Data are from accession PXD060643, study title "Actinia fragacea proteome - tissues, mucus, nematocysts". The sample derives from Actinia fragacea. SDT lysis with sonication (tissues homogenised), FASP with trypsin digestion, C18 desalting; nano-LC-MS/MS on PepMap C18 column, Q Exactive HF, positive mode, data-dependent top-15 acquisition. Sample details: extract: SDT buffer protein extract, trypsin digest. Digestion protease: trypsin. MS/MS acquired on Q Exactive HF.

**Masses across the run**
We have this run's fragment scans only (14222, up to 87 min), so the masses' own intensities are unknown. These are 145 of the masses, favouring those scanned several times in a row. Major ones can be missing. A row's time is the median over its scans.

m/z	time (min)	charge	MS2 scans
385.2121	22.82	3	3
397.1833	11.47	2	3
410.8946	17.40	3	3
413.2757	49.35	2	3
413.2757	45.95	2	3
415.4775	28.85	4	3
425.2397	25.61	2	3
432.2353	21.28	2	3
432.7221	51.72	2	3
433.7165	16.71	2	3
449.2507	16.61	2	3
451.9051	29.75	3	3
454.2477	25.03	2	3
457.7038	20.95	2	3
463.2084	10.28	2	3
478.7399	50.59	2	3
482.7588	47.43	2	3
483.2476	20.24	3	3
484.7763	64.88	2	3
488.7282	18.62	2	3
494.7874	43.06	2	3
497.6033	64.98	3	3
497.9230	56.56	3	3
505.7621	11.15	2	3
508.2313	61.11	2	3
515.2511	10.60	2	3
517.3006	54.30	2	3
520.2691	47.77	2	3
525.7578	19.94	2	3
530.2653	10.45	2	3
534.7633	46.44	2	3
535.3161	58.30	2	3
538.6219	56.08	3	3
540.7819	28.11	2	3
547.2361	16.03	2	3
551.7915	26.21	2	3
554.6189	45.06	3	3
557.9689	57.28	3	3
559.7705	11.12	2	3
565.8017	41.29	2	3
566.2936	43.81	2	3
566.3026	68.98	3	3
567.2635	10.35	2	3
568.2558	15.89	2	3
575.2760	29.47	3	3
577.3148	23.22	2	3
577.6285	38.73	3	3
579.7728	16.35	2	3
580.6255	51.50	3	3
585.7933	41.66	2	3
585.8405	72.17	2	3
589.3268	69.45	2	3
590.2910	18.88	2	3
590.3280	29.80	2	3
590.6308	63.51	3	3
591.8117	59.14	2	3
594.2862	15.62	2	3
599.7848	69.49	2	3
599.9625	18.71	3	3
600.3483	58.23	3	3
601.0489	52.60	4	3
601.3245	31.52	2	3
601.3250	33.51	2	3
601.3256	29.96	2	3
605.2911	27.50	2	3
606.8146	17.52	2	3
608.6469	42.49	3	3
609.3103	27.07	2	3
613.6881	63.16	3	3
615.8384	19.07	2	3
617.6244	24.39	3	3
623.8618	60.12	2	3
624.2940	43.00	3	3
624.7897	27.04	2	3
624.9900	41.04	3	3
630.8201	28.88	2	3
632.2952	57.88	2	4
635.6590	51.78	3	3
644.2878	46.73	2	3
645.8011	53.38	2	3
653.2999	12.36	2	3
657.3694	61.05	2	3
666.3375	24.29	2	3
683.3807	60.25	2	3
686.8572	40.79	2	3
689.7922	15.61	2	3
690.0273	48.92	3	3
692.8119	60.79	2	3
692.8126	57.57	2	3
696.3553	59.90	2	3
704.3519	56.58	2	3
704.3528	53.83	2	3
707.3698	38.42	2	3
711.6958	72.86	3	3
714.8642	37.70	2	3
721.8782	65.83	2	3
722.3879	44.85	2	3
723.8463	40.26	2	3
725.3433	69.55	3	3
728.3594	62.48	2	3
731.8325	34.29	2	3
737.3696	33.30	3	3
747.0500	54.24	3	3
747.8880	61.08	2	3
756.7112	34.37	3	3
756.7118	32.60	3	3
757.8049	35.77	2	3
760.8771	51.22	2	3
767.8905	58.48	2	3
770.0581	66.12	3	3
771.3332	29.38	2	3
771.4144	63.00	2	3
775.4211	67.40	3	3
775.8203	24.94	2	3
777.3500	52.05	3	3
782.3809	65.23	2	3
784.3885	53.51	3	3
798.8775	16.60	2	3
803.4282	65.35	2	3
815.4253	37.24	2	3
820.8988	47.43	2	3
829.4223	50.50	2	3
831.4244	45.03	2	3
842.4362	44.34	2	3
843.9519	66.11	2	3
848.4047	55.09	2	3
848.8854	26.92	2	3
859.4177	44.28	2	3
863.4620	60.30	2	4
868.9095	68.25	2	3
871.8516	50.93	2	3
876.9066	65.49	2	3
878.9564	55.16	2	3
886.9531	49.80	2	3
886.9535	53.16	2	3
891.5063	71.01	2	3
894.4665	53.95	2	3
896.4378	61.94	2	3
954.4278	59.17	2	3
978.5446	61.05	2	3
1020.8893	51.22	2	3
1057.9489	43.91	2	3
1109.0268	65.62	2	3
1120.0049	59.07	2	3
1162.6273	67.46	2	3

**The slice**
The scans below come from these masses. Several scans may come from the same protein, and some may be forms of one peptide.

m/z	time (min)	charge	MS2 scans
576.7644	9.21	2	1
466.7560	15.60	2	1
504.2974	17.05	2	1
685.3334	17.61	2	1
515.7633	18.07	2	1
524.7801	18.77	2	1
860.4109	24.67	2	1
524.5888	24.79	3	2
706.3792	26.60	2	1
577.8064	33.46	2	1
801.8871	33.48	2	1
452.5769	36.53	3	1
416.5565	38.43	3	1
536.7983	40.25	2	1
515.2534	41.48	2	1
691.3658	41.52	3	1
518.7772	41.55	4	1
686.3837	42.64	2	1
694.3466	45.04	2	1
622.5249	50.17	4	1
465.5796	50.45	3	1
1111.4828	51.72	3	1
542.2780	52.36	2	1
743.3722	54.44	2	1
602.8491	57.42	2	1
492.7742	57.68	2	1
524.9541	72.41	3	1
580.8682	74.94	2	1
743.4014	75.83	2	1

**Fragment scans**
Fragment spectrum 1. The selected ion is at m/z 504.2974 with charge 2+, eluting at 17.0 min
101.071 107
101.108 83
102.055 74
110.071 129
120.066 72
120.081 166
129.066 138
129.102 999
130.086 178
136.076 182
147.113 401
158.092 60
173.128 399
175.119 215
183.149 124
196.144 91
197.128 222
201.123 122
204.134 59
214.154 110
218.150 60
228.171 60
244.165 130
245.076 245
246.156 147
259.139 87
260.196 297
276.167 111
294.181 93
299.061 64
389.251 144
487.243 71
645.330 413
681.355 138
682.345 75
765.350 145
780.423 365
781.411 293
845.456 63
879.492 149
Possible identities:
1. KVVYLETR, 0.99
Protein: Major antigen-like (LOC116302482, A0A6P8ILJ0, Actinia tenebrosa)
Assigned peaks: 101.108 is a1; 102.055 is immonium E; 136.076 is immonium Y; 158.092 is y1-NH3; 175.119 is y1; 228.171 is b2; 259.139 is y2-NH3; 276.167 is y2; 681.355 is y5; 780.423 is y6; 879.492 is y7

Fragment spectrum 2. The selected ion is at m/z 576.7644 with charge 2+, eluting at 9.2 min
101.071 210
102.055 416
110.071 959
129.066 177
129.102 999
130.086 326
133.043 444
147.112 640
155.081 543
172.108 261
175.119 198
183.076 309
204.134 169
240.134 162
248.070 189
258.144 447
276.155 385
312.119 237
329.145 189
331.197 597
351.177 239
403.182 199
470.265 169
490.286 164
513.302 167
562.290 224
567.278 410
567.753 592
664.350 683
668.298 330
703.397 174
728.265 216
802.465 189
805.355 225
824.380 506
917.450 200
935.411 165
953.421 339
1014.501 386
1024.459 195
Possible identities:
1. QAEC(cam)SSTIEK, 0.99
Protein: Major antigen-like (LOC116302482, A0A6P8ILJ0, Actinia tenebrosa)
Assigned peaks: 101.071 is a1; 102.055 is immonium E; 129.102 is y1-H2O; 130.086 is y1-NH3; 133.043 is immonium C(cam); 147.112 is y1; 172.108 is a2; 183.076 is b2-NH3; 248.070 is int(C(cam)S); 258.144 is y2-H2O; 276.155 is y2; 312.119 is b3-NH3; 329.145 is b3; 490.286 is y4; 567.753 is parent-H2O++; 664.350 is y6; 824.380 is y7; 935.411 is y8-H2O; 953.421 is y8; 1024.459 is y9

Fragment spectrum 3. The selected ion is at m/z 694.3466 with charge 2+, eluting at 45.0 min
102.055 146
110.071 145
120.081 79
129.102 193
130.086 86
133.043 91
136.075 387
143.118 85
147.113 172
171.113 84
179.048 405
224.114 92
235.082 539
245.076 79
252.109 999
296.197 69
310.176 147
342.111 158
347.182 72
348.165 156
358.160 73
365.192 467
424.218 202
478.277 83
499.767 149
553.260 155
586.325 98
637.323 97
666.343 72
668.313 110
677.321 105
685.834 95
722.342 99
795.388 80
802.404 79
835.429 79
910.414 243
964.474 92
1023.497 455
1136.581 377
Possible identities:
1. NHLIDEIENYK, 0.99
Protein: Major antigen-like (LOC116302482, A0A6P8ILJ0, Actinia tenebrosa)
Assigned peaks: 102.055 is immonium E; 110.071 is immonium H; 129.102 is y1-H2O; 130.086 is y1-NH3; 136.075 is immonium Y; 147.113 is y1; 224.114 is a2; 235.082 is b2-NH3; 245.076 is int(DE); 252.109 is b2; 310.176 is y2; 347.182 is b3-H2O; 348.165 is b3-NH3; 358.160 is int(IDE); 365.192 is b3; 424.218 is y3; 478.277 is b4; 553.260 is y4; 637.323 is y10++; 666.343 is y5; 685.834 is parent-NH3++; 722.342 is b6; 795.388 is y6; 835.429 is b7; 910.414 is y7; 964.474 is b8; 1023.497 is y8; 1136.581 is y9

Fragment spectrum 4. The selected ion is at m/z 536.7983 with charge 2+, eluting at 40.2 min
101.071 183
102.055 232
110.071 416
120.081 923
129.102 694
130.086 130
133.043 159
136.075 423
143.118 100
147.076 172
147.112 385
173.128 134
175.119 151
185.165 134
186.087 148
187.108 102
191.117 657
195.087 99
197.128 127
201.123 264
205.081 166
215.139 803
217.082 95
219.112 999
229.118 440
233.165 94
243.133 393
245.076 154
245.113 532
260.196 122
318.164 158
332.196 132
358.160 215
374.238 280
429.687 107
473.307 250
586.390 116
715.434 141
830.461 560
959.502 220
Possible identities:
1. LEDEIVNLK, 0.99
Protein: Major antigen-like (LOC116302482, A0A6P8ILJ0, Actinia tenebrosa)
Assigned peaks: 102.055 is immonium E; 129.102 is y1-H2O; 130.086 is y1-NH3; 147.112 is y1; 215.139 is a2; 243.133 is b2; 260.196 is y2; 358.160 is b3; 374.238 is y3; 473.307 is y4; 586.390 is y5; 715.434 is y6; 830.461 is y7; 959.502 is y8

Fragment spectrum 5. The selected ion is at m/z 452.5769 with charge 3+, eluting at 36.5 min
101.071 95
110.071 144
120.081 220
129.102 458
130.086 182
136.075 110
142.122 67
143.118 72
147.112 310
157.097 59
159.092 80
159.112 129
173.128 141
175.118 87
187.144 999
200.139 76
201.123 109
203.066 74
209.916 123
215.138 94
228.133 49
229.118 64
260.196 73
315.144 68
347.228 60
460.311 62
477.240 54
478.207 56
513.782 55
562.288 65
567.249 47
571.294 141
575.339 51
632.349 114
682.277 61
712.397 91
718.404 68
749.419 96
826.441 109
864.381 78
Possible identities:
1. TIDSLNHDLSLK, 0.99
Protein: Major antigen-like (LOC116302482, A0A6P8ILJ0, Actinia tenebrosa)
Assigned peaks: 110.071 is immonium H; 129.102 is y1-H2O; 130.086 is y1-NH3; 147.112 is y1; 173.128 is int(SL-CO); 187.144 is a2; 200.139 is int(LN-CO); 201.123 is int(SL); 203.066 is int(DS); 215.138 is b2; 228.133 is int(LN); 229.118 is int(ID); 260.196 is y2; 347.228 is y3; 460.311 is y4; 513.782 is y9++; 562.288 is y10-H2O++; 571.294 is y10++; 575.339 is y5; 712.397 is y6; 826.441 is y7

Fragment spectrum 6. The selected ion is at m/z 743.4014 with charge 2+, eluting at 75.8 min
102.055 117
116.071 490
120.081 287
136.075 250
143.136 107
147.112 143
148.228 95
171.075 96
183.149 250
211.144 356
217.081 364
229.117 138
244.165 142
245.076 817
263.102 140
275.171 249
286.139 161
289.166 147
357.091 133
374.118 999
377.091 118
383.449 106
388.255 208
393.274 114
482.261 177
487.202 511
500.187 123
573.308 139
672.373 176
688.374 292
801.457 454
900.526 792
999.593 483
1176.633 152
Possible identities:
1. DEELVVLNWLGAK, 0.99
Protein: Utrophin-like isoform X1 (LOC116303924, A0A6P8IRC9, Actinia tenebrosa)
Assigned peaks: 102.055 is immonium E; 147.112 is y1; 217.081 is a2; 245.076 is b2; 275.171 is y3; 374.118 is b3; 388.255 is y4; 487.202 is b4; 688.374 is y6; 801.457 is y7; 900.526 is y8; 999.593 is y9

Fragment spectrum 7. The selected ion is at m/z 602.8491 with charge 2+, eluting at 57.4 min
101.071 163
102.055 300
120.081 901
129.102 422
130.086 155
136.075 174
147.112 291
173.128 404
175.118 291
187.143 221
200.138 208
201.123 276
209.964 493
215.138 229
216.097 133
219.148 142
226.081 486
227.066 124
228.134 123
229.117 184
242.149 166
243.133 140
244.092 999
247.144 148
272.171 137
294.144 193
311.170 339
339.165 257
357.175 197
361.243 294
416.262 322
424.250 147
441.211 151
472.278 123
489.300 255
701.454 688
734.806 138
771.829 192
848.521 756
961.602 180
Possible identities:
1. ENIFVIQTLK, 0.99
Protein: Epsin-2-like (LOC116299297, A0A6P8ICZ3, Actinia tenebrosa)
Assigned peaks: 101.071 is immonium Q; 102.055 is a1; 120.081 is immonium F; 129.102 is y1-H2O; 130.086 is y1-NH3; 147.112 is y1; 187.143 is int(TL-CO); 200.138 is int(NI-CO); 215.138 is int(TL); 216.097 is a2; 219.148 is int(FV-CO); 226.081 is b2-H2O; 227.066 is b2-NH3; 228.134 is int(NI); 242.149 is int(IQ); 244.092 is b2; 247.144 is int(FV); 339.165 is b3-H2O; 357.175 is b3; 361.243 is y3; 472.278 is y4-NH3; 489.300 is y4; 701.454 is y6; 848.521 is y7; 961.602 is y8

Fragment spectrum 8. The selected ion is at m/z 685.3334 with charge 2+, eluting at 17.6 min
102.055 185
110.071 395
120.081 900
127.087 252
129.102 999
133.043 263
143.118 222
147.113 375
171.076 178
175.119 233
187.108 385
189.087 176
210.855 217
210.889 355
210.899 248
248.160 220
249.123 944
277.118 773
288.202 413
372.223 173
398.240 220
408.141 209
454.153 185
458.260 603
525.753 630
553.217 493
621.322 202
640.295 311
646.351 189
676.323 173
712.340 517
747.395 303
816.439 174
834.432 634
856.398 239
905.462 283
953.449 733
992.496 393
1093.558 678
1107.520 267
Possible identities:
1. FETSASTGQNVTK, 0.99
Protein: small monomeric GTPase (LOC116290993, A0A6P8HC22, Actinia tenebrosa)
Assigned peaks: 102.055 is immonium E; 120.081 is immonium F; 129.102 is y1-H2O; 147.113 is y1; 248.160 is y2; 249.123 is a2; 277.118 is b2; 646.351 is y6; 676.323 is parent-H2O++; 747.395 is y7; 834.432 is y8; 905.462 is y9; 992.496 is y10; 1093.558 is y11

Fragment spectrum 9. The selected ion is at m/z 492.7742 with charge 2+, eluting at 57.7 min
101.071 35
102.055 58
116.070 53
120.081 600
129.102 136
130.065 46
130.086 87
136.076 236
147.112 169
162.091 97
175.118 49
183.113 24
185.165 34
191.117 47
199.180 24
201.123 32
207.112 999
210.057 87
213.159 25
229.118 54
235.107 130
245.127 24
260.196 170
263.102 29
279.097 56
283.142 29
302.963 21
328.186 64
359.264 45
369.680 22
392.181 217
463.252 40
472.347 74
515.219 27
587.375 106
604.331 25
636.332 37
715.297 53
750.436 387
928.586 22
Possible identities:
1. SFYDLVIK, 0.99
Protein: Protocadherin-like protein (LOC116305706, A0A6P8J133, Actinia tenebrosa)
Assigned peaks: 120.081 is immonium F; 129.102 is y1-H2O; 130.086 is y1-NH3; 136.076 is immonium Y; 147.112 is y1; 185.165 is int(LV-CO); 201.123 is int(DL-CO); 207.112 is a2; 213.159 is int(LV); 229.118 is int(DL); 235.107 is b2; 260.196 is y2; 279.097 is int(YD); 328.186 is int(DLV); 359.264 is y3; 392.181 is int(YDL); 472.347 is y4; 587.375 is y5; 750.436 is y6

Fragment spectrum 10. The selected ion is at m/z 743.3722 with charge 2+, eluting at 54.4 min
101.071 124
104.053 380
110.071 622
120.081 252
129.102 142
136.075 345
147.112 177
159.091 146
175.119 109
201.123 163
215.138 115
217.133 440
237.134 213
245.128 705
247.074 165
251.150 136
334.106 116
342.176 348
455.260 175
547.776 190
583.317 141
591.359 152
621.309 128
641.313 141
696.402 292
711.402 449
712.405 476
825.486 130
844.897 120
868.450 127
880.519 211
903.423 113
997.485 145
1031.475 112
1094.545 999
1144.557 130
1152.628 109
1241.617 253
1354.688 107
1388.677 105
Possible identities:
1. PFFPEGSYVTSVR, 0.99
Protein: Protocadherin-like protein (LOC116305706, A0A6P8J133, Actinia tenebrosa)
Assigned peaks: 120.081 is immonium F; 136.075 is immonium Y; 175.119 is y1; 217.133 is a2; 245.128 is b2; 547.776 is y10++; 621.309 is y11++; 868.450 is y8; 997.485 is y9; 1094.545 is y10; 1241.617 is y11; 1388.677 is y12

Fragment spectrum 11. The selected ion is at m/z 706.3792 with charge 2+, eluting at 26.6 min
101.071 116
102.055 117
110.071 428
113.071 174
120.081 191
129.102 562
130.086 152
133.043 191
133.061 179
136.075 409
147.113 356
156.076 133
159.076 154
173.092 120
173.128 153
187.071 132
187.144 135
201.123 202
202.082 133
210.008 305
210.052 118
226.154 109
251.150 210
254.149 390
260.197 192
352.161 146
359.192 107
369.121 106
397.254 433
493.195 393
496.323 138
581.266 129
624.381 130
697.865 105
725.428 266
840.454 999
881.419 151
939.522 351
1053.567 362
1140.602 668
Possible identities:
1. GTISNVDTQVHIK, 0.99
Protein: Uncharacterized protein LOC116303199 (LOC116303199, A0A6P8IQL5, Actinia tenebrosa)
Assigned peaks: 101.071 is immonium Q; 110.071 is immonium H; 129.102 is y1-H2O; 130.086 is y1-NH3; 147.113 is y1; 159.076 is b2; 173.128 is int(IS-CO); 201.123 is int(IS); 202.082 is int(SN); 251.150 is int(HI); 254.149 is b3-H2O; 260.197 is y2; 359.192 is b4; 397.254 is y3; 496.323 is y4; 624.381 is y5; 697.865 is parent-NH3++; 725.428 is y6; 840.454 is y7; 939.522 is y8; 1053.567 is y9; 1140.602 is y10

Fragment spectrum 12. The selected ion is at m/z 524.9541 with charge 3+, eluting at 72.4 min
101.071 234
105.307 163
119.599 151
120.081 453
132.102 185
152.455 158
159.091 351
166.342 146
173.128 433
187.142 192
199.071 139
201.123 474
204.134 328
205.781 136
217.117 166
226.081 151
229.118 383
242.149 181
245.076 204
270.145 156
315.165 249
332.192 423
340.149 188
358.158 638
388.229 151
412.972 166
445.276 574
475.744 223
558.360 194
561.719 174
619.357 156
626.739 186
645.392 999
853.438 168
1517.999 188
Possible identities:
1. IDELQDTLSLLQGK, 0.99
Protein: Major antigen-like (LOC116302482, A0A6P8ILJ0, Actinia tenebrosa)
Assigned peaks: 101.071 is immonium Q; 201.123 is a2; 204.134 is y2; 229.118 is b2; 242.149 is int(LQ); 245.076 is int(DE); 315.165 is y3-NH3; 332.192 is y3; 340.149 is b3-H2O; 358.158 is b3; 445.276 is y4; 558.360 is y5; 645.392 is y6

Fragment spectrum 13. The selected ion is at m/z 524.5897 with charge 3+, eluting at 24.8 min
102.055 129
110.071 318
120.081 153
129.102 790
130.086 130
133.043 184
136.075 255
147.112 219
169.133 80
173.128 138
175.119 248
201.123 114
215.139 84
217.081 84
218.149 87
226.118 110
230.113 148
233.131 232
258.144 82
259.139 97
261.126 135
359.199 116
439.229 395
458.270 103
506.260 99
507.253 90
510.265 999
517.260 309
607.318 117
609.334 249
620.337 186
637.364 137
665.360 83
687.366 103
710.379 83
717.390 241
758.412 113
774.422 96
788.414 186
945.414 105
Possible identities:
1. SKDTLSDDTVAYTR, 0.90
Protein: Major antigen-like (LOC116302482, A0A6P8ILJ0, Actinia tenebrosa)
Assigned peaks: 136.075 is immonium Y; 175.119 is y1; 259.139 is y2-NH3; 439.229 is y3; 510.265 is y4; 609.334 is y5; 710.379 is y6; 945.414 is b9-H2O

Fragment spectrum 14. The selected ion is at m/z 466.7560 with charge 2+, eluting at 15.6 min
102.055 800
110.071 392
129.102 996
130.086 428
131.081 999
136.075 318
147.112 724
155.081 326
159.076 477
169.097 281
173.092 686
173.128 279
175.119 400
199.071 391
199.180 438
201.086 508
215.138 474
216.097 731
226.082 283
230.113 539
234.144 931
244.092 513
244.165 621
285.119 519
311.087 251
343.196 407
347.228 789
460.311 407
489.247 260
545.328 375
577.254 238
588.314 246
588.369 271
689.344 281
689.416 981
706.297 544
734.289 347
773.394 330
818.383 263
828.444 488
Possible identities:
1. NETQIISK, 0.99
Protein: Major antigen-like (LOC116302482, A0A6P8ILJ0, Actinia tenebrosa)
Assigned peaks: 102.055 is immonium E; 129.102 is y1-H2O; 130.086 is y1-NH3; 147.112 is y1; 216.097 is a2; 226.082 is b2-H2O; 234.144 is y2; 244.092 is b2; 343.196 is int(TQI); 347.228 is y3; 460.311 is y4; 588.369 is y5; 689.416 is y6

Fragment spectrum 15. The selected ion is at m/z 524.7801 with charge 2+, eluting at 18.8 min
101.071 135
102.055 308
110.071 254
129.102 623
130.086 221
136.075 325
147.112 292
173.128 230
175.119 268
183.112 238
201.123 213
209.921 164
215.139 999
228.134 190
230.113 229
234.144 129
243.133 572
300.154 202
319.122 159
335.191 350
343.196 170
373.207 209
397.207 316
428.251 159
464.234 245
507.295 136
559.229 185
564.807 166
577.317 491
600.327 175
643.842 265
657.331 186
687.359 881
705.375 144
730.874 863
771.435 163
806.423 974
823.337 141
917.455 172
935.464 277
Possible identities:
1. LETQLETSK, 0.99
Protein: Major antigen-like (LOC116302482, A0A6P8ILJ0, Actinia tenebrosa)
Assigned peaks: 101.071 is immonium Q; 102.055 is immonium E; 129.102 is y1-H2O; 130.086 is y1-NH3; 147.112 is y1; 215.139 is a2; 230.113 is int(TQ); 234.144 is y2; 243.133 is b2; 335.191 is y3; 343.196 is int(TQL); 464.234 is y4; 577.317 is y5; 687.359 is y6-H2O; 705.375 is y6; 806.423 is y7; 917.455 is y8-H2O; 935.464 is y8

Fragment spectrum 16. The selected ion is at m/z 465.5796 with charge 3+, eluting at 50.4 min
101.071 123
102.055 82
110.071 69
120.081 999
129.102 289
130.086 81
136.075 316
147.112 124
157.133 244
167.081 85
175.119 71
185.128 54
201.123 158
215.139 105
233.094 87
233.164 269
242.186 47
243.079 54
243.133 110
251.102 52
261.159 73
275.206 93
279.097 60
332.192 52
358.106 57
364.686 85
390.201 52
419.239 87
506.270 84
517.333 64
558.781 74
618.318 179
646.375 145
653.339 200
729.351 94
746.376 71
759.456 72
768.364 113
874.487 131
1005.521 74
Possible identities:
1. FLEMDIEELKK, 0.99
Protein: Major antigen-like (LOC116302482, A0A6P8ILJ0, Actinia tenebrosa)
Assigned peaks: 102.055 is immonium E; 120.081 is immonium F; 129.102 is y1-H2O; 130.086 is y1-NH3; 147.112 is y1; 215.139 is int(LE-CO); 233.164 is a2; 242.186 is int(LK); 243.133 is int(LE); 261.159 is b2; 275.206 is y2; 390.201 is b3; 517.333 is y4; 558.781 is y9-H2O++; 646.375 is y5; 759.456 is y6; 874.487 is y7; 1005.521 is y8

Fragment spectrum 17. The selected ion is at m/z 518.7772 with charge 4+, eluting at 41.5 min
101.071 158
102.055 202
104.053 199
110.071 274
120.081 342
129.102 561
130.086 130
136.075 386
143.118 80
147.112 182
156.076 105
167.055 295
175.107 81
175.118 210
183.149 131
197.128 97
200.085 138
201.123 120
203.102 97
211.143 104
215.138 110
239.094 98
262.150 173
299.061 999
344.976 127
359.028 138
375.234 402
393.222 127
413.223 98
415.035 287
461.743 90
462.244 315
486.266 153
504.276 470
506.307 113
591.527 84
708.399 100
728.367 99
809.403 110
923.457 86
Possible identities:
1. LKEEIDQLKEDNIELSR, 0.90
Protein: Major antigen-like (LOC116302482, A0A6P8ILJ0, Actinia tenebrosa)
Assigned peaks: 101.071 is immonium Q; 102.055 is immonium E; 175.118 is y1; 262.150 is y2; 375.234 is y3; 486.266 is y4-H2O; 504.276 is y4; 728.367 is b12++

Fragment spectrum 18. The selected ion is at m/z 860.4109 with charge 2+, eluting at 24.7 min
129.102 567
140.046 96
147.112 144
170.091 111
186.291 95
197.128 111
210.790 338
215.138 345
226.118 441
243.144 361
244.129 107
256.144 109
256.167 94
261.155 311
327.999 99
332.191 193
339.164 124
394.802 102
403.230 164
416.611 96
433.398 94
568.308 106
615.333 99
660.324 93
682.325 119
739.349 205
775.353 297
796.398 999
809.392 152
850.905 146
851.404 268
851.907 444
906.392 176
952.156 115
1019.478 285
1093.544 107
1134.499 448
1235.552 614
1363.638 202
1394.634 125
Possible identities:
1. EINKTDLMDEQAANK, 0.99
Protein: Utrophin-like isoform X1 (LOC116303924, A0A6P8IRC9, Actinia tenebrosa)
Assigned peaks: 129.102 is y1-H2O; 147.112 is y1; 215.138 is a2; 243.144 is y2-H2O; 244.129 is y2-NH3; 261.155 is y2; 332.191 is y3; 339.164 is b3-H2O; 403.230 is y4; 568.308 is b5-H2O; 660.324 is y6; 682.325 is y12++; 739.349 is y13++; 775.353 is y7; 851.404 is parent-H2O++; 851.907 is parent-H2O++ isotope; 906.392 is y8; 1019.478 is y9; 1134.499 is y10; 1235.552 is y11; 1363.638 is y12

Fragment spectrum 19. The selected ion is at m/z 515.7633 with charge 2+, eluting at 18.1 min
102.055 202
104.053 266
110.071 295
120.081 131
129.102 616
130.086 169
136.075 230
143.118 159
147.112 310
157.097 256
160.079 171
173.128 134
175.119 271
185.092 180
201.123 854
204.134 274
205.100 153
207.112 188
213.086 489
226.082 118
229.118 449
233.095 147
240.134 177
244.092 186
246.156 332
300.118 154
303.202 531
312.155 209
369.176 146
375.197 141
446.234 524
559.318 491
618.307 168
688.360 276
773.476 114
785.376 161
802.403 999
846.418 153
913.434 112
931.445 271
Possible identities:
1. VENELAEAR, 0.99
Protein: Major antigen-like (LOC116302482, A0A6P8ILJ0, Actinia tenebrosa)
Assigned peaks: 102.055 is immonium E; 175.119 is y1; 201.123 is a2; 226.082 is int(EN-H2O); 229.118 is b2; 244.092 is int(EN); 246.156 is y2; 375.197 is y3; 446.234 is y4; 559.318 is y5; 688.360 is y6; 802.403 is y7; 913.434 is y8-H2O; 931.445 is y8

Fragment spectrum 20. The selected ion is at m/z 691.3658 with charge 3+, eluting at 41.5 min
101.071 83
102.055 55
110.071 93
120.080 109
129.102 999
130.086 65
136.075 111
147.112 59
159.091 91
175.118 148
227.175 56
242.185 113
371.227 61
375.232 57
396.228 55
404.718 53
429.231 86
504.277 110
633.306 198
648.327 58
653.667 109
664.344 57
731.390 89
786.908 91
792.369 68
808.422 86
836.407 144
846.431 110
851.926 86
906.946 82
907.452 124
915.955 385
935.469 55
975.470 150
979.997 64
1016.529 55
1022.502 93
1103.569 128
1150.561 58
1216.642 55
Same neutral mass as scan 17, in a different charge state and at about the same time. Shared peaks include that scan's y1, y3 and y4.
Possible identities:
1. LKEEIDQLKEDNIELSR, 0.99
Protein: Major antigen-like (LOC116302482, A0A6P8ILJ0, Actinia tenebrosa)
Assigned peaks: 101.071 is immonium Q; 102.055 is immonium E; 175.118 is y1; 242.185 is b2; 371.227 is b3; 375.232 is y3; 504.277 is y4; 653.667 is y16+++; 664.344 is y11-NH3++; 786.908 is y13++; 846.431 is y7; 906.946 is y15-H2O++; 907.452 is y15-NH3++; 915.955 is y15++; 975.470 is y8; 979.997 is y16++; 1103.569 is y9; 1216.642 is y10

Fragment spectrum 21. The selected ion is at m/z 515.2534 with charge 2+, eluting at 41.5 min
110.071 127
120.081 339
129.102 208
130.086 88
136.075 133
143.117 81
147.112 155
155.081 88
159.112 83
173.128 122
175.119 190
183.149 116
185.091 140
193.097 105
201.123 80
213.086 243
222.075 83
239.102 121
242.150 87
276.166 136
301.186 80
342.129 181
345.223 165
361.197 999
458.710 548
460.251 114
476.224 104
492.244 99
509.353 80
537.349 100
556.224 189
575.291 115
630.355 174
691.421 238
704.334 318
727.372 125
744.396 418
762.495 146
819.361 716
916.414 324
Possible identities:
1. LPDEVDWR, 0.99
Protein: Cathepsin L1-like (LOC116295158, A0A6P8I1L2, Actinia tenebrosa)
Assigned peaks: 175.119 is y1; 183.149 is a2; 185.091 is int(PD-CO); 213.086 is int(PD); 342.129 is int(PDE); 361.197 is y2; 458.710 is y7++; 476.224 is y3; 556.224 is int(PDEVD); 575.291 is y4; 704.334 is y5; 819.361 is y6; 916.414 is y7

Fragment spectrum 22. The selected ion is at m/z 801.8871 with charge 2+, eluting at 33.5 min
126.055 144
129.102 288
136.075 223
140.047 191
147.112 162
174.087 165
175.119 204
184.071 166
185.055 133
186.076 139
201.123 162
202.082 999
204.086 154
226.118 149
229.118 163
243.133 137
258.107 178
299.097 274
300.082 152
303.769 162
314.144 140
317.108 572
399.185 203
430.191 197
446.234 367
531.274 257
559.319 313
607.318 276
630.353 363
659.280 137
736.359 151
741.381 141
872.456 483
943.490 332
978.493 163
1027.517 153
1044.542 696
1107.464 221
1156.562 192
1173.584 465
Possible identities:
1. NSDLETANQALNNAK, 0.99
Protein: Major antigen-like (LOC116302482, A0A6P8ILJ0, Actinia tenebrosa)
Assigned peaks: 129.102 is y1-H2O; 147.112 is y1; 174.087 is a2; 184.071 is b2-H2O; 185.055 is b2-NH3; 201.123 is y2-NH3; 202.082 is b2; 229.118 is int(DL); 243.133 is int(LE); 299.097 is b3-H2O; 300.082 is b3-NH3; 314.144 is int(ANQ); 317.108 is b3; 430.191 is b4; 446.234 is y4; 559.319 is y5; 630.353 is y6; 736.359 is y14-NH3++; 741.381 is y7-NH3; 872.456 is y8; 943.490 is y9; 1027.517 is y10-NH3; 1044.542 is y10; 1156.562 is y11-NH3; 1173.584 is y11

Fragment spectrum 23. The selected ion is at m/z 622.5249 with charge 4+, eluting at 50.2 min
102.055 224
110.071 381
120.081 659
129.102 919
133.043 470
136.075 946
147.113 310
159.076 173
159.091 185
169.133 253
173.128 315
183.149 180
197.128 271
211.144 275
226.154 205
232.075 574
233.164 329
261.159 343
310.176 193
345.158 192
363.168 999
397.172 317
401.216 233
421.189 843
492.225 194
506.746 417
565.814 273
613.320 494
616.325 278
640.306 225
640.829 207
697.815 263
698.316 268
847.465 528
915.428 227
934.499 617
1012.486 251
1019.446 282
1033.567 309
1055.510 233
Possible identities: none found

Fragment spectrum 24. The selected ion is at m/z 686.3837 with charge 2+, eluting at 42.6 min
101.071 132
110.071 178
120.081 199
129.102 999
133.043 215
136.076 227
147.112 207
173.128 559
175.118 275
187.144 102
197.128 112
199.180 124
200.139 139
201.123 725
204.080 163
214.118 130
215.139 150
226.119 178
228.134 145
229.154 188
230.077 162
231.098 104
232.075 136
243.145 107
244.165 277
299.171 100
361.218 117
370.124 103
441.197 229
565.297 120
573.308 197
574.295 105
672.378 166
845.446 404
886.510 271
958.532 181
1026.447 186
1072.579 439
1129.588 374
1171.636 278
Possible identities:
1. TVVNLNEQISVR, 0.99
Protein: Major antigen-like (LOC116302482, A0A6P8ILJ0, Actinia tenebrosa)
Assigned peaks: 101.071 is immonium Q; 173.128 is a2; 175.118 is y1; 201.123 is b2; 361.218 is y3; 845.446 is y7; 958.532 is y8; 1072.579 is y9; 1171.636 is y10

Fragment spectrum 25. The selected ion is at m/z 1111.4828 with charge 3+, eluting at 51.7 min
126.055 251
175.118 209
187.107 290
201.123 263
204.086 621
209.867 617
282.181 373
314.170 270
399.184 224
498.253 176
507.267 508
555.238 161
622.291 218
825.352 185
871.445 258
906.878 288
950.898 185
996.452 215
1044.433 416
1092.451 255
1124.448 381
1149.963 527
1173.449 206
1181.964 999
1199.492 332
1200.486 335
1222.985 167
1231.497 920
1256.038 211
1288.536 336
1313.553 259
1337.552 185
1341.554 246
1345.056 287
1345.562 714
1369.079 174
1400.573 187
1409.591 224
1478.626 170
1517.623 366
Possible identities:
1. VSLSEQNLVDC(cam)STSYGNHGC(cam)QGGLM(ox)DNAFR, 0.90
Protein: Cathepsin L1-like (LOC116295158, A0A6P8I1L2, Actinia tenebrosa)
Assigned peaks: 175.118 is y1; 187.107 is b2; 201.123 is int(SL); 282.181 is b3-H2O; 498.253 is b5-H2O; 507.267 is y4; 622.291 is y5; 825.352 is y15++; 871.445 is b8; 906.878 is y16++; 996.452 is y9; 1044.433 is y19++; 1092.451 is y20-CH4SO++; 1124.448 is y20++; 1149.963 is y21-CH4SO++; 1173.449 is y21-NH3++; 1181.964 is y21++; 1199.492 is y22-CH4SO++; 1222.985 is y22-NH3++; 1231.497 is y22++; 1341.554 is y12; 1345.056 is y24++; 1345.562 is y24++ isotope; 1400.573 is y25-NH3++; 1478.626 is y13

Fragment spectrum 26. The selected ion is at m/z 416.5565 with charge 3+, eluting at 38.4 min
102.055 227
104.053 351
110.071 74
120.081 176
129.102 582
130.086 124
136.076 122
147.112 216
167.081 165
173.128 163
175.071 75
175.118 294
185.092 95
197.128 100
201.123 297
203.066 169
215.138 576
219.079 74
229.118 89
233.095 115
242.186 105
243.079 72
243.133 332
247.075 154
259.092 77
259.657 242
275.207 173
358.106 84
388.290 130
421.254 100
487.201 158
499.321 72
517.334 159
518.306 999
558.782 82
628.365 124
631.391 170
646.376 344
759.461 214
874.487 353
Relative to scan 16, the neutral mass is about 147.07 Da lighter. Recurring here: scan 16's y1, y2, y4, y5, y6 and y7. Shifted by that mass: that scan's b3 to 243.133 (b2 here).
Possible identities:
1. LEMDIEELKK, 0.99
Protein: Major antigen-like (LOC116302482, A0A6P8ILJ0, Actinia tenebrosa)
Assigned peaks: 102.055 is immonium E; 104.053 is immonium M; 129.102 is y1-H2O; 130.086 is y1-NH3; 147.112 is y1; 215.138 is a2; 243.133 is b2; 275.207 is y2; 388.290 is y3; 487.201 is int(DIEE); 499.321 is y4-H2O; 517.334 is y4; 558.782 is y9-H2O++; 628.365 is y5-H2O; 646.376 is y5; 759.461 is y6; 874.487 is y7

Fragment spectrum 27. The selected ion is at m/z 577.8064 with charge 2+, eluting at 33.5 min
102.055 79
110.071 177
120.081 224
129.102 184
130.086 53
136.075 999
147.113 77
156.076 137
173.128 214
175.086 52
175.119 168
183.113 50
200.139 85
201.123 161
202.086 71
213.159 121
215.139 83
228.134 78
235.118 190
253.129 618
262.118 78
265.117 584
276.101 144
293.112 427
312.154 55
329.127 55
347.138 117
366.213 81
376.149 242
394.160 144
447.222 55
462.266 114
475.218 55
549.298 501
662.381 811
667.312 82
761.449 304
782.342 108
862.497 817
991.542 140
Possible identities:
1. YETVLSTSVR, 0.99
Protein: Major antigen-like (LOC116302482, A0A6P8ILJ0, Actinia tenebrosa)
Assigned peaks: 102.055 is immonium E; 136.075 is immonium Y; 173.128 is int(TV-CO); 175.119 is y1; 183.113 is int(TV-H2O); 201.123 is int(TV); 213.159 is int(VL); 265.117 is a2; 293.112 is b2; 376.149 is b3-H2O; 394.160 is b3; 462.266 is y4; 475.218 is b4-H2O; 549.298 is y5; 662.381 is y6; 761.449 is y7; 862.497 is y8; 991.542 is y9

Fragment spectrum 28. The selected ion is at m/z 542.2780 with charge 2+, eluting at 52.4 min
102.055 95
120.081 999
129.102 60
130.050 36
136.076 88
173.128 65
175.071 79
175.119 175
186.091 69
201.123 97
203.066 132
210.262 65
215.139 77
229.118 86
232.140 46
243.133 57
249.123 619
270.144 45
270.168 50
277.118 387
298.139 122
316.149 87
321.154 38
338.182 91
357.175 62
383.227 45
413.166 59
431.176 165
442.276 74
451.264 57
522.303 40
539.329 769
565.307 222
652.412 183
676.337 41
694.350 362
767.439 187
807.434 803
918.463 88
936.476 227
Possible identities:
1. FELENLYR, 0.99
Protein: Major antigen-like (LOC116302482, A0A6P8ILJ0, Actinia tenebrosa)
Assigned peaks: 102.055 is immonium E; 120.081 is immonium F; 136.076 is immonium Y; 175.119 is y1; 215.139 is int(EL-CO); 243.133 is int(EL); 249.123 is a2; 277.118 is b2; 321.154 is y2-NH3; 338.182 is y2; 357.175 is int(LEN); 451.264 is y3; 565.307 is y4; 676.337 is y5-H2O; 694.350 is y5; 807.434 is y6; 918.463 is y7-H2O; 936.476 is y7

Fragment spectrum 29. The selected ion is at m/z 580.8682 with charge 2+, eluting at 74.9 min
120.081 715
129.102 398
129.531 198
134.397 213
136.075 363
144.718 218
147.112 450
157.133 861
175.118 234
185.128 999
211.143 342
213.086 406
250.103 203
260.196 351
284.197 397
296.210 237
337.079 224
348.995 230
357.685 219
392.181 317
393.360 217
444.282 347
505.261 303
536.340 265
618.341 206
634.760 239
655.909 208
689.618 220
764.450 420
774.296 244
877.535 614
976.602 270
Possible identities:
1. ALVLLDYIIK, 0.99
Protein: Epsin-2-like (LOC116299297, A0A6P8ICZ3, Actinia tenebrosa)
Assigned peaks: 129.102 is y1-H2O; 136.075 is immonium Y; 147.112 is y1; 157.133 is a2; 185.128 is b2; 260.196 is y2; 284.197 is b3; 392.181 is int(LDY); 505.261 is int(LLDY); 536.340 is y4; 764.450 is y6; 877.535 is y7; 976.602 is y8

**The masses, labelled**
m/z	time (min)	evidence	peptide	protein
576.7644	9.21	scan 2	QAEC(cam)SSTIEK	Major antigen-like (A0A6P8ILJ0)
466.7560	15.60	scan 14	NETQIISK	Major antigen-like (A0A6P8ILJ0)
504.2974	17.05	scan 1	KVVYLETR	Major antigen-like (A0A6P8ILJ0)
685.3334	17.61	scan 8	FETSASTGQNVTK	small monomeric GTPase (A0A6P8HC22)
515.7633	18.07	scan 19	VENELAEAR	Major antigen-like (A0A6P8ILJ0)
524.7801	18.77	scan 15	LETQLETSK	Major antigen-like (A0A6P8ILJ0)
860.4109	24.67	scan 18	EINKTDLMDEQAANK	Utrophin-like isoform X1 (A0A6P8IRC9)
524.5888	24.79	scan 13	SKDTLSDDTVAYTR	Major antigen-like (A0A6P8ILJ0)
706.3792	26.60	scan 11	GTISNVDTQVHIK	Uncharacterized protein LOC116303199 (A0A6P8IQL5)
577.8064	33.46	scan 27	YETVLSTSVR	Major antigen-like (A0A6P8ILJ0)
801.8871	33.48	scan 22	NSDLETANQALNNAK	Major antigen-like (A0A6P8ILJ0)
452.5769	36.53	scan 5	TIDSLNHDLSLK	Major antigen-like (A0A6P8ILJ0)
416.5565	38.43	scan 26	LEMDIEELKK	Major antigen-like (A0A6P8ILJ0)
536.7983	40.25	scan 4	LEDEIVNLK	Major antigen-like (A0A6P8ILJ0)
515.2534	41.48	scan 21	LPDEVDWR	Cathepsin L1-like (A0A6P8I1L2)
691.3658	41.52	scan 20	LKEEIDQLKEDNIELSR	Major antigen-like (A0A6P8ILJ0)
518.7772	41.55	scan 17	LKEEIDQLKEDNIELSR	Major antigen-like (A0A6P8ILJ0)
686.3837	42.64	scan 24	TVVNLNEQISVR	Major antigen-like (A0A6P8ILJ0)
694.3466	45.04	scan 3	NHLIDEIENYK	Major antigen-like (A0A6P8ILJ0)
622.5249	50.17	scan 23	unassigned	-
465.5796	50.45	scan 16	FLEMDIEELKK	Major antigen-like (A0A6P8ILJ0)
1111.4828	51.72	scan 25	VSLSEQNLVDC(cam)STSYGNHGC(cam)QGGLM(ox)DNAFR	Cathepsin L1-like (A0A6P8I1L2)
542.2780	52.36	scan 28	FELENLYR	Major antigen-like (A0A6P8ILJ0)
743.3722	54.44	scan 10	PFFPEGSYVTSVR	Protocadherin-like protein (A0A6P8J133)
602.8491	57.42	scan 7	ENIFVIQTLK	Epsin-2-like (A0A6P8ICZ3)
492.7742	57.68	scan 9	SFYDLVIK	Protocadherin-like protein (A0A6P8J133)
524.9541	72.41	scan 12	IDELQDTLSLLQGK	Major antigen-like (A0A6P8ILJ0)
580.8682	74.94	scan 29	ALVLLDYIIK	Epsin-2-like (A0A6P8ICZ3)
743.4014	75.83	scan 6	DEELVVLNWLGAK	Utrophin-like isoform X1 (A0A6P8IRC9)

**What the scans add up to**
- Scans 1, 2, 3, 4, 5, 12, 13, 14, 15, 16, 17, 19, 20, 22, 24, 26, 27 and 28: 17 peptides of Major antigen-like (LOC116302482, A0A6P8ILJ0, Actinia tenebrosa). These scans cover residues 27-40, 249-256, 556-564, 856-878, 955-963, 1204-1213, 1230-1237, 1384-1394, 1407-1423, 1885-1893, 1979-1986, 2101-2112, 2116-2129, 2214-2228 and 2975-2984 of its 3603 residues.
- Scans 6 and 18: 2 peptides of Utrophin-like isoform X1 (LOC116303924, A0A6P8IRC9, Actinia tenebrosa). These scans cover residues 531-543 and 549-563 of its 762 residues.
- Scans 7 and 29: 2 peptides of Epsin-2-like (LOC116299297, A0A6P8ICZ3, Actinia tenebrosa). These scans cover residues 74-83 and 95-104 of its 536 residues.
- Scans 9 and 10: 2 peptides of Protocadherin-like protein (LOC116305706, A0A6P8J133, Actinia tenebrosa). These scans cover residues 352-364 and 530-537 of its 4473 residues.
- Scans 21 and 25: 2 peptides of Cathepsin L1-like (LOC116295158, A0A6P8I1L2, Actinia tenebrosa). These scans cover residues 115-122 and 160-189 of its 331 residues.